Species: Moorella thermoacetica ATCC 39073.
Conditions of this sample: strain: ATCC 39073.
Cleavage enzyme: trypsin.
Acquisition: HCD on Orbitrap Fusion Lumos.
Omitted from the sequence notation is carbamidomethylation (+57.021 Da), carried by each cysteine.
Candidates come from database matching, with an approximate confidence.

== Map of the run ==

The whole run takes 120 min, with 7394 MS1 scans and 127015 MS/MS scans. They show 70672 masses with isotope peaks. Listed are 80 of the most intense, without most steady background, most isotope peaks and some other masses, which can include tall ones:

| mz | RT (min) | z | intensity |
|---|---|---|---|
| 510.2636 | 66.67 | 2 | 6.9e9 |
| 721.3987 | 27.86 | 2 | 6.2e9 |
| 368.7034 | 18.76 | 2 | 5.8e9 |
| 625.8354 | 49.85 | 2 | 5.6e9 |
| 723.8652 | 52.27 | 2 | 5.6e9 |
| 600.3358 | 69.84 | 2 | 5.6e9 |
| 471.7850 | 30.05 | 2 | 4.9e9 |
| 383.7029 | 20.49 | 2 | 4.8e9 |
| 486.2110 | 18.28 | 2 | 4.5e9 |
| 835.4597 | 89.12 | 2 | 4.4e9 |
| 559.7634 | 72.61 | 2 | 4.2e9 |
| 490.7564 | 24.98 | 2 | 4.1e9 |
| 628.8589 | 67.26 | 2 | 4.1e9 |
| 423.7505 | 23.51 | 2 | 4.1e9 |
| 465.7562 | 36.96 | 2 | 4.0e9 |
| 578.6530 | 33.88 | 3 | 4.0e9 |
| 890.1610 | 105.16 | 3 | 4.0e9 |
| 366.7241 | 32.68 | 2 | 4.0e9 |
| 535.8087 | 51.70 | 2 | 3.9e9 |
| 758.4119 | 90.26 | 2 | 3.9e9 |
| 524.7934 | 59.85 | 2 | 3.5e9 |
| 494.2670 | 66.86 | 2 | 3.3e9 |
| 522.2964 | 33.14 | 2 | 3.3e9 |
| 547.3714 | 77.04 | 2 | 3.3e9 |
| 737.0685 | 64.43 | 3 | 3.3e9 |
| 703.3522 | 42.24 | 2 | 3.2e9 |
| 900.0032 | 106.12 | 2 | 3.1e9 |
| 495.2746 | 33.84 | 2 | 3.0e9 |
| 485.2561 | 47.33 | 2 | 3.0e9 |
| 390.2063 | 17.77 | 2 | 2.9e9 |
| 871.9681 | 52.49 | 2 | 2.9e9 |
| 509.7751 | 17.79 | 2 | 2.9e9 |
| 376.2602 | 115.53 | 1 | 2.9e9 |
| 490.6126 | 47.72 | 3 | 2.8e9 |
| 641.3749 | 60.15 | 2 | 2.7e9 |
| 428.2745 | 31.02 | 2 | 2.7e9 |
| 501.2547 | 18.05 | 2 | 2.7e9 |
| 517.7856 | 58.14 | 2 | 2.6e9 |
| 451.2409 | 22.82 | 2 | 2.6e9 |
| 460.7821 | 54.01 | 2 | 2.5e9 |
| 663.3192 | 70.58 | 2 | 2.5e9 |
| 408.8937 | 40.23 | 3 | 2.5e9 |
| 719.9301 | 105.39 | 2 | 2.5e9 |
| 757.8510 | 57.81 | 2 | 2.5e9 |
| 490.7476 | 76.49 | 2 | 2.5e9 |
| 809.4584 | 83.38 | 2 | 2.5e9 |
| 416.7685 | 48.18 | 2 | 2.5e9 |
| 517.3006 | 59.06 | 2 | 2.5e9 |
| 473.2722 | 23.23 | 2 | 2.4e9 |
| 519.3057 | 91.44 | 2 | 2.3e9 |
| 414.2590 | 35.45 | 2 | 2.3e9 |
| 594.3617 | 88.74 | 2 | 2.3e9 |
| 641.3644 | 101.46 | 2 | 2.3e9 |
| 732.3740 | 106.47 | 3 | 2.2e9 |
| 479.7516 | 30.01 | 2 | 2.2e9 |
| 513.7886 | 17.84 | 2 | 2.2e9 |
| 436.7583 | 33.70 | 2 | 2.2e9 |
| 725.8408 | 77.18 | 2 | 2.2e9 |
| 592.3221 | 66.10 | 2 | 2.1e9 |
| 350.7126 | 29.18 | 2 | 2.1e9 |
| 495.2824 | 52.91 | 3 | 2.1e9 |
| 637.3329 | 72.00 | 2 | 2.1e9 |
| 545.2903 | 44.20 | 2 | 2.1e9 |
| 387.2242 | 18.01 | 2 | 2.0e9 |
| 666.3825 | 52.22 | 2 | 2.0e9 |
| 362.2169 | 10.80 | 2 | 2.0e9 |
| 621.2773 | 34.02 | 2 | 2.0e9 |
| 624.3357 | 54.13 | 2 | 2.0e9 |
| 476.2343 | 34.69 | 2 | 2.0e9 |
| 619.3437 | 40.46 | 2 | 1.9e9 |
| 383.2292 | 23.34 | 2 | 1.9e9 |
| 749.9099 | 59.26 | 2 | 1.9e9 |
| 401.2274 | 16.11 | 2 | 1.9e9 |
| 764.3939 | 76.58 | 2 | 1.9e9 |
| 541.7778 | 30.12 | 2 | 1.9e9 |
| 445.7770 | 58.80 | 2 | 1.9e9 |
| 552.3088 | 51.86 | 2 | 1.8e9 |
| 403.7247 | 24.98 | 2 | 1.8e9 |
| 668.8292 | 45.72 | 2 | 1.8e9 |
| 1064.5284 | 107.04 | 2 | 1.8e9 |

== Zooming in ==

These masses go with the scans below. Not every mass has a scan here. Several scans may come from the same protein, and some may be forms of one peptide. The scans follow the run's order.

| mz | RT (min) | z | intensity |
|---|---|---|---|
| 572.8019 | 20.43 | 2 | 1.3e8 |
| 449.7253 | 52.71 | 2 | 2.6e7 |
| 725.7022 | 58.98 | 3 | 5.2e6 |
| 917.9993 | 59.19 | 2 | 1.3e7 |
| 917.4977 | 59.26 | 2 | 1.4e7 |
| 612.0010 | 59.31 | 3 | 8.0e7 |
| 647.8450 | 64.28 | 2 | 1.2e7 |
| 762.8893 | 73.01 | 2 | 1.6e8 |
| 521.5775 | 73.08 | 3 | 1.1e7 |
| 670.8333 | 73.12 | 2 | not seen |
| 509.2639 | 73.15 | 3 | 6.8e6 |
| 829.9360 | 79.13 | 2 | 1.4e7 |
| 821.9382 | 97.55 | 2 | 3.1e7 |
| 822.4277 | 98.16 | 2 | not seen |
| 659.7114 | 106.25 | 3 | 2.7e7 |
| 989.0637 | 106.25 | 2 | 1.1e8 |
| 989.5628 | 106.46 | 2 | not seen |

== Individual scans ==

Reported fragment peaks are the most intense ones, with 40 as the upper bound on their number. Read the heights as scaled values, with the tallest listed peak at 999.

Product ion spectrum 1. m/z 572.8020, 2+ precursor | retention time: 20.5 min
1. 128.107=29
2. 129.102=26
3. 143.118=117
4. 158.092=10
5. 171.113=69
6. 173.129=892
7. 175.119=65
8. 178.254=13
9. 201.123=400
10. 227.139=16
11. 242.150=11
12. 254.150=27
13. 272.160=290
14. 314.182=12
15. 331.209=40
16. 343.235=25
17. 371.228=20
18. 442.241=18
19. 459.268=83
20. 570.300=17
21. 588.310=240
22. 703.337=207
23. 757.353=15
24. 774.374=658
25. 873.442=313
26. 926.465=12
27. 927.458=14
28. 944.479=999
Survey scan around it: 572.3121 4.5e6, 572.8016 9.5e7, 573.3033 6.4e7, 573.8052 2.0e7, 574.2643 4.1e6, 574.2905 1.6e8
Annotated peaks: VA-CO internal 143.118 | y1-NH3 158.092 | VA internal 171.113 | a2 173.129 | y1 175.119 | b2 201.123 | AVA internal 242.150 | b3-H2O 254.150 | b3 272.160 | y3-NH3 314.182 | y3 331.209 | a4 343.235 | b4 371.228 | y4-NH3 442.241 | y4 459.268 | y5-H2O 570.300 | y5 588.310 | y6 703.337 | y7-NH3 757.353 | y7 774.374 | y8 873.442 | y9-H2O 926.465 | y9-NH3 927.458 | y9 944.479
Candidate peptides:
* TVAVADEQGVR 99%

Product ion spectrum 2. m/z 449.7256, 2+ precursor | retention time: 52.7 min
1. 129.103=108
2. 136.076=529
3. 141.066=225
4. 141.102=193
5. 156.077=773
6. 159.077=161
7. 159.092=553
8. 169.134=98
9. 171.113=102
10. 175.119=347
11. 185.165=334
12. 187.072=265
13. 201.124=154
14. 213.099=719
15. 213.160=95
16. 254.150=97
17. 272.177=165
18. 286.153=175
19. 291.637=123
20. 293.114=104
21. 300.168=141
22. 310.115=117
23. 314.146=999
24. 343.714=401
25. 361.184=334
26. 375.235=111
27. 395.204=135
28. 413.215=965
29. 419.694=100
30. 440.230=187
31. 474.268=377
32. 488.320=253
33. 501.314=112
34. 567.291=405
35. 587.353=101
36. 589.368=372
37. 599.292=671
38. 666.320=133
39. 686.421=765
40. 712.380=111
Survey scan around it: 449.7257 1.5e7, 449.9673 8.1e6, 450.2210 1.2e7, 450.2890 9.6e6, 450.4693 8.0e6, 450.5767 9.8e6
Annotated peaks: y1 156.077 | a2 159.077 | imm. W 159.092 | b2 187.072 | VT internal 201.124 | y2 213.099 | y3 314.146 | y4-H2O 395.204 | y4 413.215 | b5-H2O 567.291 | y5 599.292 | y6 712.380
Candidate peptides:
* ADLWVTGH 99%

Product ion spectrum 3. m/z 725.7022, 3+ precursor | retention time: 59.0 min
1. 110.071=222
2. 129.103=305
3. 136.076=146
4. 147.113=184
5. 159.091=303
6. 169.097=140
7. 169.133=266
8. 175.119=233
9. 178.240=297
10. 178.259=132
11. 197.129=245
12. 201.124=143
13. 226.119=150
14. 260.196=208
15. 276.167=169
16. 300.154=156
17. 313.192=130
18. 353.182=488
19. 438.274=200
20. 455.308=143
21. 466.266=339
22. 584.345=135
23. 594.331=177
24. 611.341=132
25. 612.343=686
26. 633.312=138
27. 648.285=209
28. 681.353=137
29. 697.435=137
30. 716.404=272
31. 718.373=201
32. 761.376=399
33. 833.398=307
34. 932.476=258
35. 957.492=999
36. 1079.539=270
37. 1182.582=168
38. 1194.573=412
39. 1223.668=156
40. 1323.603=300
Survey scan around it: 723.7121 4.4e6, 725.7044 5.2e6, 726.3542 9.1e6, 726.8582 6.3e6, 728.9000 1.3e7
Annotated peaks: imm. H 110.071 | imm. W 159.091 | y1 175.119 | b3 300.154 | y6 648.285 | y7 761.376 | y9 957.492
Candidate peptides:
* ADLWVTGHTHVPVLACQGGR as its M+1 isotope 80%

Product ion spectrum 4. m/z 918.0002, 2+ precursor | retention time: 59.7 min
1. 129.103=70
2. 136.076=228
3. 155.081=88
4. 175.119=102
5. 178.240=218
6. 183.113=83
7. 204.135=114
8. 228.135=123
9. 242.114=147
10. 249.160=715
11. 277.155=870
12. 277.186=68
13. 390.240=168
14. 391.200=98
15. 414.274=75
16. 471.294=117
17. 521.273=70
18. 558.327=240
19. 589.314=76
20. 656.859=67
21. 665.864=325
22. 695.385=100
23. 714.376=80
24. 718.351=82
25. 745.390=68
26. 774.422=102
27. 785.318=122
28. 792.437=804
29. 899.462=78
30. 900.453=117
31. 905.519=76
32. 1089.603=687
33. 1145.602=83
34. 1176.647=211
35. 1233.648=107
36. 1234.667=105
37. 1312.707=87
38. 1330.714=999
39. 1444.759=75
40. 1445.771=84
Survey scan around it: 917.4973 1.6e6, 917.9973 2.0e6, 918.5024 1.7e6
Annotated peaks: y1-H2O 129.103 | imm. Y 136.076 | PG internal 155.081 | y2 204.135 | LN internal 228.135 | PGS internal 242.114 | a2 249.160 | b2 277.155 | b3 390.240 | YLN internal 391.200 | y4 414.274 | y5 471.294 | y6 558.327 | PHSGPL internal 589.314 | y14-H2O²⁺ 656.859 | y14²⁺ 665.864 | y7 695.385 | y15-NH3²⁺ 714.376 | b7 745.390 | y8-H2O 774.422 | y8 792.437 | y9 905.519 | y11 1089.603 | y12 1176.647 | y13 1233.648 | y14-H2O 1312.707 | y14 1330.714 | y15 1444.759 | y15 isotope 1445.771
Candidate peptides:
* LYLNPGSPSLPHSGPLGK as its M+1 isotope 99%

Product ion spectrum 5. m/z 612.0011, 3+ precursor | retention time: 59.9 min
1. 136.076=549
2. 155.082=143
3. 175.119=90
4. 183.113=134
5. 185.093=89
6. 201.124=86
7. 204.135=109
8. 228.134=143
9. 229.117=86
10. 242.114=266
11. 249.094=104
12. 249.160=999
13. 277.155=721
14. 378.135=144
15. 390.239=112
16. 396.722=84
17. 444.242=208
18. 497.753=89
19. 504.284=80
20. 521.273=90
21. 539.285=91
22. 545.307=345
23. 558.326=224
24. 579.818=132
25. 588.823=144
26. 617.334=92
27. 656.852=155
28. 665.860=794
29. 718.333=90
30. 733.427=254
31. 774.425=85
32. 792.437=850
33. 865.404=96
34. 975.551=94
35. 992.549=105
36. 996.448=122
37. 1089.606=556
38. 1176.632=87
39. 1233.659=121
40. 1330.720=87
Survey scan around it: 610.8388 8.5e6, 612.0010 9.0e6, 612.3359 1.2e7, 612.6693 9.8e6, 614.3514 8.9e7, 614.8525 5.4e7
Annotated peaks: imm. Y 136.076 | PG internal 155.082 | SL-H2O internal 183.113 | SP internal 185.093 | SL internal 201.124 | y2 204.135 | LN internal 228.134 | PGS internal 242.114 | a2 249.160 | b2 277.155 | b3 390.239 | y8²⁺ 396.722 | b4 504.284 | PGSPSL internal 539.285 | y11²⁺ 545.307 | y6 558.326 | y12-H2O²⁺ 579.818 | y12²⁺ 588.823 | y13²⁺ 617.334 | y14-H2O²⁺ 656.852 | y14²⁺ 665.860 | y8-H2O 774.425 | y8 792.437 | y10 992.549 | y11 1089.606 | y12 1176.632 | y13 1233.659 | y14 1330.720
Candidate peptides:
* LYLNPGSPSLPHSGPLGK 99%

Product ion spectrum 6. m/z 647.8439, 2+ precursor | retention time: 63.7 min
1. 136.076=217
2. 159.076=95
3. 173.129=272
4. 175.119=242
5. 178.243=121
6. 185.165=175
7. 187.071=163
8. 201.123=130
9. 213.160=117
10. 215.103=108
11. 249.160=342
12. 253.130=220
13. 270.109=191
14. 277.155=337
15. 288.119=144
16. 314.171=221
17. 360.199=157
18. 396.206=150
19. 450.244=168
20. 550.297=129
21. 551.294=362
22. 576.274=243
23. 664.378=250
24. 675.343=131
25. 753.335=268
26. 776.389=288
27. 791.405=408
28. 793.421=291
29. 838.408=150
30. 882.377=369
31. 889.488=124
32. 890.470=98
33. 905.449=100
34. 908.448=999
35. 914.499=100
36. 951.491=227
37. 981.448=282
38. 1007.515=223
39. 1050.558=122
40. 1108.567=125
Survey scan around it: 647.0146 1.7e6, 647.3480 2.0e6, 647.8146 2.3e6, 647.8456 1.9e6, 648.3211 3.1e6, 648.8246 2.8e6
Relative to scan 5, the neutral mass is about 539.31 Da lighter. Recurring here: scan 5's b2. Moved by the same mass, divided by the ion's charge: that scan's y8 to 253.130 (y2 here), y11 to 550.297 (y5 here), y14 to 791.405 (y8 here), y14²⁺ to 396.206 (y8²⁺ here).
Annotated peaks: imm. Y 136.076 | a2 249.160 | y2 253.130 | b2 277.155 | y8²⁺ 396.206 | y5 550.297 | y8 791.405 | y9 905.449
Candidate peptides:
* LYLNPGSPSLPH 90%

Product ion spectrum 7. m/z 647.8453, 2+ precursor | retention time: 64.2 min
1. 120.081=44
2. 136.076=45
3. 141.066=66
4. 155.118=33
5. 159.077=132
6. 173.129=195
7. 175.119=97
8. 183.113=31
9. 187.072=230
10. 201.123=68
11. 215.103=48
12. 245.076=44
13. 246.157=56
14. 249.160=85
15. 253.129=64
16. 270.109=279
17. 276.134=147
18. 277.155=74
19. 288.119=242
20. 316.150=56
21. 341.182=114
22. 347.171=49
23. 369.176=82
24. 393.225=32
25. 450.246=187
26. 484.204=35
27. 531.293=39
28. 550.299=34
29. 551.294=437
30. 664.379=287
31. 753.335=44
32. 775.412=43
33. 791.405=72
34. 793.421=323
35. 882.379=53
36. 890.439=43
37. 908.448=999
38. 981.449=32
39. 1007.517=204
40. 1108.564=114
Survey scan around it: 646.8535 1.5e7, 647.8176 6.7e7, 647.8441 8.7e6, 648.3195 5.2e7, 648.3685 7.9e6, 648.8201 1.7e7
Same precursor as scan 6 and at about the same time. Shared peaks include that scan's b2, y2, y5 and y8.
Annotated peaks: imm. Y 136.076 | a2 249.160 | y2 253.129 | b2 277.155 | y5 550.299 | y8 791.405
Candidate peptides:
* LYLNPGSPSLPH 60%

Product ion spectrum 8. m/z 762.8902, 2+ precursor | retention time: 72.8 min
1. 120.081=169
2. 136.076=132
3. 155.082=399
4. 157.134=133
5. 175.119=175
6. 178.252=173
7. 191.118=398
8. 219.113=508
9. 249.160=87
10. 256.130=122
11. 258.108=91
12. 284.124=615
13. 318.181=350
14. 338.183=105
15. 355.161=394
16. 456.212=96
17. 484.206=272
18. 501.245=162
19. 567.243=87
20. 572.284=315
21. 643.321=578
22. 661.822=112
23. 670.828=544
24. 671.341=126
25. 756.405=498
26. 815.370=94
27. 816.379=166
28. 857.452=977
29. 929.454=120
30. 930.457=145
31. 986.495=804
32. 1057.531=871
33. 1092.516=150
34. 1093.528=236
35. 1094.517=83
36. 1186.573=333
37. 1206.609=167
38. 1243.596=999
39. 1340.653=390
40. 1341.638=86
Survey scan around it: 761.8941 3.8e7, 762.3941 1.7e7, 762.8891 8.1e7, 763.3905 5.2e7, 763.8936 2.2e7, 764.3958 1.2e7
Annotated peaks: imm. Y 136.076 | PG internal 155.082 | a2 157.134 | y1 175.119 | GEA internal 258.108 | PGE internal 284.124 | y2 338.183 | APGE internal 355.161 | PGEAE internal 484.206 | y3 501.245 | y4 572.284 | y5 643.321 | y12-H2O²⁺ 661.822 | y12²⁺ 670.828 | y6 756.405 | y7 857.452 | y8 986.495 | y9 1057.531 | y10 1186.573 | y11 1243.596 | y12 1340.653
Candidate peptides:
* LAPGEAETLAAYYR 99%

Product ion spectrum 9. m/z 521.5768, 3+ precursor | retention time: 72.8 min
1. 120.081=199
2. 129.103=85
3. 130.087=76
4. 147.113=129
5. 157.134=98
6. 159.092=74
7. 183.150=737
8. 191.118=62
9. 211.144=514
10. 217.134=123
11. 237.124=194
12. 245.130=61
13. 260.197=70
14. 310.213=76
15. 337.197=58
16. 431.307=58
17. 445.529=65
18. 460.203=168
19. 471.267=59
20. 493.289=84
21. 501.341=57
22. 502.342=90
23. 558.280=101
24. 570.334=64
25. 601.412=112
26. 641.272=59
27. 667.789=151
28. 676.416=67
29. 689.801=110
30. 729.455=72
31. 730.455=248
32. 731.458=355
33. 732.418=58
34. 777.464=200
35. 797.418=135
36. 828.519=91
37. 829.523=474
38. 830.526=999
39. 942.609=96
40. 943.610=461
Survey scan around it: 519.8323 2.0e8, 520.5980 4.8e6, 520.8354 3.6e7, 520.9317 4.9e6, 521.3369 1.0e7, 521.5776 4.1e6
Annotated peaks: a2 157.134 | y12³⁺ 460.203 | y11²⁺ 641.272 | y12²⁺ 689.801
Candidate peptides:
* LAPGEAETLAAYYR, carrying a calcium ion in place of two protons (+37.947 Da) at an undetermined site 40%

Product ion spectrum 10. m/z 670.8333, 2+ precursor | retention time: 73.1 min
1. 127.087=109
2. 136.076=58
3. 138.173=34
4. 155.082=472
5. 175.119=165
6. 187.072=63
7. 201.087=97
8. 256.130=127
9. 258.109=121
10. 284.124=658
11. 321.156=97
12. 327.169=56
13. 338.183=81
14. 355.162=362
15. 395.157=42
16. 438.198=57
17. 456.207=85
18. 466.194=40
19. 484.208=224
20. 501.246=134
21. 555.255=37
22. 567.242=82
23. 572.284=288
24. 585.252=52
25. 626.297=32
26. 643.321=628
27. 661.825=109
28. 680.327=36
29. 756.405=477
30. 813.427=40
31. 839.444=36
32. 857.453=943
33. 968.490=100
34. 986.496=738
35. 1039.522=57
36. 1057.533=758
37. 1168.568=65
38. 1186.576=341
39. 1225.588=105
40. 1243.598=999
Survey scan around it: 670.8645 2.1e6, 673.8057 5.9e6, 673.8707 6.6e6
Against scan 8, the neutral mass is about 184.11 Da lighter. Shared peaks include that scan's y4, y5, y6, y7, y8, y9, y10 and y11.
Annotated peaks: a2 127.087 | imm. Y 136.076 | b2 155.082 | y1 175.119 | GE internal 187.072 | EA internal 201.087 | a3 256.130 | GEA internal 258.109 | b3 284.124 | y2-NH3 321.156 | a4 327.169 | y2 338.183 | b4 355.162 | a5 456.207 | b5-H2O 466.194 | b5 484.208 | y3 501.246 | y4-NH3 555.255 | b6-H2O 567.242 | y4 572.284 | b6 585.252 | y5-NH3 626.297 | y5 643.321 | parent-H2O²⁺ 661.825 | b7-H2O 680.327 | y6 756.405 | y7-H2O 839.444 | y7 857.453 | y8-H2O 968.490 | y8 986.496 | y9-H2O 1039.522 | y9 1057.533 | y10-H2O 1168.568 | y10 1186.576 | y11-H2O 1225.588 | y11 1243.598
Candidate peptides:
* PGEAETLAAYYR 90%

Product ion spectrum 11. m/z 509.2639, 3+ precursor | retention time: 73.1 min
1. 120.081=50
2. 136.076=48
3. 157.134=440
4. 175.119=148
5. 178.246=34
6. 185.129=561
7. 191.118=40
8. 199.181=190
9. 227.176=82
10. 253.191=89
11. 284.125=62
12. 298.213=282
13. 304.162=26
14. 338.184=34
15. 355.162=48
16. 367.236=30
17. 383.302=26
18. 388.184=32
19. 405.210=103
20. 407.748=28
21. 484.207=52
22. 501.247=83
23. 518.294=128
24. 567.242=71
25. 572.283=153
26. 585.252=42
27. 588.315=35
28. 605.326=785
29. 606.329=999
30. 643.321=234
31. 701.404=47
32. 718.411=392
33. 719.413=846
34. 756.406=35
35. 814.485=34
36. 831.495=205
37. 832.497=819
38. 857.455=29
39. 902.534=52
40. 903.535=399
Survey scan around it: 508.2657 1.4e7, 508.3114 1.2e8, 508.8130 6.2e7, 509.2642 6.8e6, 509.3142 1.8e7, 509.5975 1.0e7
Annotated peaks: imm. Y 136.076 | a2 157.134 | y1 175.119 | b2 185.129 | PGE internal 284.125 | y2 338.184 | APGE internal 355.162 | PGEAE internal 484.207 | y3 501.247 | y4 572.283 | PGEAET internal 585.252 | y5 643.321 | y6 756.406 | y7 857.455
Candidate peptides:
* LAPGEAETLAAYYR as its M+1 isotope 99%

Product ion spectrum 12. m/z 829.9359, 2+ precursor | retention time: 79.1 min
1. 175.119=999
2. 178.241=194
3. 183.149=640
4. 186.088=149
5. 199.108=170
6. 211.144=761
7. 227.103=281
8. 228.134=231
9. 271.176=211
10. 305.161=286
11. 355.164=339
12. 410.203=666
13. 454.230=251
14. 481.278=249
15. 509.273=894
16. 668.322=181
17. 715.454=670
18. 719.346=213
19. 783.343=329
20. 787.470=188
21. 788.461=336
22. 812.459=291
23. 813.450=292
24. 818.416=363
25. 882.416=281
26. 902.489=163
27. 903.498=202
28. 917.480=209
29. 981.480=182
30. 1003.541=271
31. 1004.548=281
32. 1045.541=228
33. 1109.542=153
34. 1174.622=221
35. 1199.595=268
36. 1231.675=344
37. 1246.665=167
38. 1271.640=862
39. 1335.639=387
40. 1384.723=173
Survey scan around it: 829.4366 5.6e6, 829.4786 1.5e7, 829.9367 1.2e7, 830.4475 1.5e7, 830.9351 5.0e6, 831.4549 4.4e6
Annotated peaks: y1 175.119 | a2 183.149 | b2 211.144 | PEQ internal 355.164 | PEQV internal 454.230 | y11²⁺ 668.322 | y6-CH4SO 719.346 | y6 783.343 | y7-CH4SO 818.416 | y7 882.416 | y8-CH4SO 917.480 | y8 981.480 | y9-CH4SO 1045.541 | y9 1109.542 | y11-CH4SO 1271.640 | y11 1335.639 | y12-CH4SO 1384.723
Candidate peptides:
* LPLPEQVVFQM[Oxidation]GER 99%

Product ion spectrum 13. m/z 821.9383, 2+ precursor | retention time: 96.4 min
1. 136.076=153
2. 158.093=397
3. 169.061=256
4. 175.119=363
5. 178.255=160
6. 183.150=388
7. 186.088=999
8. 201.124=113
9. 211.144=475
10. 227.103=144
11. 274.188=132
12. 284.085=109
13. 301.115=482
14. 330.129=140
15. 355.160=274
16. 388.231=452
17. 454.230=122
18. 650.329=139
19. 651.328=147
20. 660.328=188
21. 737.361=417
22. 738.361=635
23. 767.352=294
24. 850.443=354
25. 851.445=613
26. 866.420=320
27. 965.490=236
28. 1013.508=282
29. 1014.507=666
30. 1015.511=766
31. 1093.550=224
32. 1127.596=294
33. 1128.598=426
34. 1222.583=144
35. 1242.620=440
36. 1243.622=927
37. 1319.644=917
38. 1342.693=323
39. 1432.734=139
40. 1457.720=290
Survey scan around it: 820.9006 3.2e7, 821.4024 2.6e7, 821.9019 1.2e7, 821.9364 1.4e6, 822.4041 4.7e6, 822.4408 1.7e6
Relative to scan 12, the neutral mass is about 16.00 Da lighter. The peaks in common include that scan's b2 and y1. Moved by the same mass: that scan's y6 to 767.352, y7 to 866.420, y8 to 965.490, y9 to 1093.550, y11 to 1319.644.
Annotated peaks: y1-NH3 158.093 | y1 175.119 | a2 183.150 | b2 211.144 | PEQ internal 355.160 | PEQV internal 454.230 | y11²⁺ 660.328 | y6 767.352 | y7 866.420 | y8 965.490 | y9 1093.550 | y10 1222.583 | y11 1319.644 | y12 1432.734
Candidate peptides:
* LPLPEQVVFQMGER 99%
Likely also present: NADVDLYISFDNVR (2+), giving b2 186.088 | y2 274.188 | b3 301.115 | y3 388.231 | y5 650.329 | y6 737.361 | y7 850.443 | y8 1013.508

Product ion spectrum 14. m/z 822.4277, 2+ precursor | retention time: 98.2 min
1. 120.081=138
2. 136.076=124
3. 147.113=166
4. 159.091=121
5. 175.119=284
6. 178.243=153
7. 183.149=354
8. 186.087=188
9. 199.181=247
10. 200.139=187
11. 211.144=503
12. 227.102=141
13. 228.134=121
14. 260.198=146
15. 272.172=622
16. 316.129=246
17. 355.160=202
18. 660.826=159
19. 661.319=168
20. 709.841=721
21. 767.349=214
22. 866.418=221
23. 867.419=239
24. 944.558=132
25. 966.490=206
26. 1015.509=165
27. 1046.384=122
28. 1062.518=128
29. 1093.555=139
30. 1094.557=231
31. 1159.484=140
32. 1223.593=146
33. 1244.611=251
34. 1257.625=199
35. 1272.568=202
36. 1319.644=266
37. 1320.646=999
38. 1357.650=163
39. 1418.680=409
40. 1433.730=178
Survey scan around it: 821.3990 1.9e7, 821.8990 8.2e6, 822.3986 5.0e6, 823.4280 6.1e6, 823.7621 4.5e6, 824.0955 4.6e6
Annotated peaks: imm. F 120.081 | y1 175.119 | a2 183.149 | b2 211.144 | y11²⁺ 660.826 | y6 767.349 | y7 866.418 | y7 isotope 867.419 | y9 1094.557 | y10 1223.593 | y11 1320.646 | y12 1433.730
Candidate peptides:
* LPLPEQ[Deamidated]VVFQMGER 35%
* LPLPEQVVFQ[Deamidated]MGER 20%
Too few site-determining ions to place the modification firmly.

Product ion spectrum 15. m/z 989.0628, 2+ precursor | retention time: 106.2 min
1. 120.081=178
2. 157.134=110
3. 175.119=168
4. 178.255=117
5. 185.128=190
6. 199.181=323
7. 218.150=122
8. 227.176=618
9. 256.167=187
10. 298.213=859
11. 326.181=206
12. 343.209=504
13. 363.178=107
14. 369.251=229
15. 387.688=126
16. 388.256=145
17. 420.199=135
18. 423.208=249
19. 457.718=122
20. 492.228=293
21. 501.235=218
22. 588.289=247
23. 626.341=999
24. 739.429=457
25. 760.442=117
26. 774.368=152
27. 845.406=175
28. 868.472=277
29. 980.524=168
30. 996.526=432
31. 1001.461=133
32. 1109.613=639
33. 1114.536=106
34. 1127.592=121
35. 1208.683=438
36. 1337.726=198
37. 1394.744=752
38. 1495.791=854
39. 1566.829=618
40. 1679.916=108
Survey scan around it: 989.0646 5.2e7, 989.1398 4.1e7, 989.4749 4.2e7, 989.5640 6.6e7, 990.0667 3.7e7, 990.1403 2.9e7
Annotated peaks: LA-CO internal 157.134 | y1 175.119 | LA internal 185.128 | a2 199.181 | b2 227.176 | ALA internal 256.167 | b3 298.213 | y3-NH3 326.181 | y3 343.209 | LALA internal 369.251 | y5 626.341 | y6 739.429 | y7 868.472 | y8 996.526 | y9 1109.613 | y10 1208.683 | y11 1337.726 | y12 1394.744 | y13 1495.791 | y14 1566.829 | y15 1679.916
Candidate peptides:
* LLALATGEVLQELPWPAR 99%

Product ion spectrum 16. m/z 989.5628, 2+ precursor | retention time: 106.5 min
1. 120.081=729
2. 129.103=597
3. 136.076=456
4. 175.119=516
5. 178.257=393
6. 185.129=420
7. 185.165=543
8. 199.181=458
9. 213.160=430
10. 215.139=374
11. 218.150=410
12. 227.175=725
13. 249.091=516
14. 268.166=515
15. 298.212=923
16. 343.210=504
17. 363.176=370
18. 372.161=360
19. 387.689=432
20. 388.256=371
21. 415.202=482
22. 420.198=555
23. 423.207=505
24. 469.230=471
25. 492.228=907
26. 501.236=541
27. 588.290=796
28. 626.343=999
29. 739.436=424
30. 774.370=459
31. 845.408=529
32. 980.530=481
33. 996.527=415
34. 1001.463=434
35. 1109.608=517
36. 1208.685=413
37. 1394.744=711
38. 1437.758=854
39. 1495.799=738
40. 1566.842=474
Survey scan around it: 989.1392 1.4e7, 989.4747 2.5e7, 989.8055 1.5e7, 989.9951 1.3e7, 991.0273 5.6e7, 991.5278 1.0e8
Annotated peaks: y1 175.119 | a2 199.181 | b2 227.175 | b3 298.212 | y3 343.210 | y5 626.343 | y6 739.436 | y8 996.527 | y9 1109.608 | y10 1208.685 | y12 1394.744 | y13 1495.799 | y14 1566.842
Candidate peptides:
* LLALATGEVLQELPWPAR as its M+1 isotope 99%

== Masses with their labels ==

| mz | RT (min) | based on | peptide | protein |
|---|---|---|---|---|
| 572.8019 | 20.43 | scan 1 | TVAVADEQGVR | Phosphoesterase (Q2RK03) |
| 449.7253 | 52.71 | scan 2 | ADLWVTGH | Phosphoesterase (Q2RK03) |
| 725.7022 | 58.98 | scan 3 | ADLWVTGHTHVPVLACQGGR as its M+1 isotope (uncertain) | Phosphoesterase (Q2RK03), if the peptide is right |
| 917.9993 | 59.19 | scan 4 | LYLNPGSPSLPHSGPLGK as its M+1 isotope | Phosphoesterase (Q2RK03) |
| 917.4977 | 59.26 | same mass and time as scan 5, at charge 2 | LYLNPGSPSLPHSGPLGK | Phosphoesterase (Q2RK03) |
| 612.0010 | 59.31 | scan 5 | LYLNPGSPSLPHSGPLGK | Phosphoesterase (Q2RK03) |
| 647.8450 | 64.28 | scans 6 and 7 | LYLNPGSPSLPH | Phosphoesterase (Q2RK03) |
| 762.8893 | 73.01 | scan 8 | LAPGEAETLAAYYR | Phosphoesterase (Q2RK03) |
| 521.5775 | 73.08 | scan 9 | LAPGEAETLAAYYR with a calcium ion in place of two protons (+37.947 Da) (unlocalised) (only a guess) | Phosphoesterase (Q2RK03), if the peptide is right |
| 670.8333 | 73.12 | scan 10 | PGEAETLAAYYR | Phosphoesterase (Q2RK03) |
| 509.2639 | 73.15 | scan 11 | LAPGEAETLAAYYR as its M+1 isotope | Phosphoesterase (Q2RK03) |
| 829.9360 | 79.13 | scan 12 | LPLPEQVVFQM[Oxidation]GER | Phosphoesterase (Q2RK03) |
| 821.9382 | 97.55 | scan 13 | LPLPEQVVFQMGER | Phosphoesterase (Q2RK03) |
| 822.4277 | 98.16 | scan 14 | LPLPEQ[Deamidated]VVFQMGER (only a guess) | Phosphoesterase (Q2RK03), if the peptide is right |
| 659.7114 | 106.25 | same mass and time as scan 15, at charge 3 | LLALATGEVLQELPWPAR | Phosphoesterase (Q2RK03) |
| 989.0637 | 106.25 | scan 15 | LLALATGEVLQELPWPAR | Phosphoesterase (Q2RK03) |
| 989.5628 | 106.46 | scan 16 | LLALATGEVLQELPWPAR as its M+1 isotope | Phosphoesterase (Q2RK03) |

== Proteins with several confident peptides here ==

- Scans 1, 2, 4, 5, 6, 8, 10, 11, 12, 13, 15 and 16: 8 peptides of Phosphoesterase (Moth_0919, Q2RK03). These scans cover residues 83-96, 106-127, 140-157 and 160-188 of its 188 residues. Scans 3, 7, 9 and 14 may belong here too.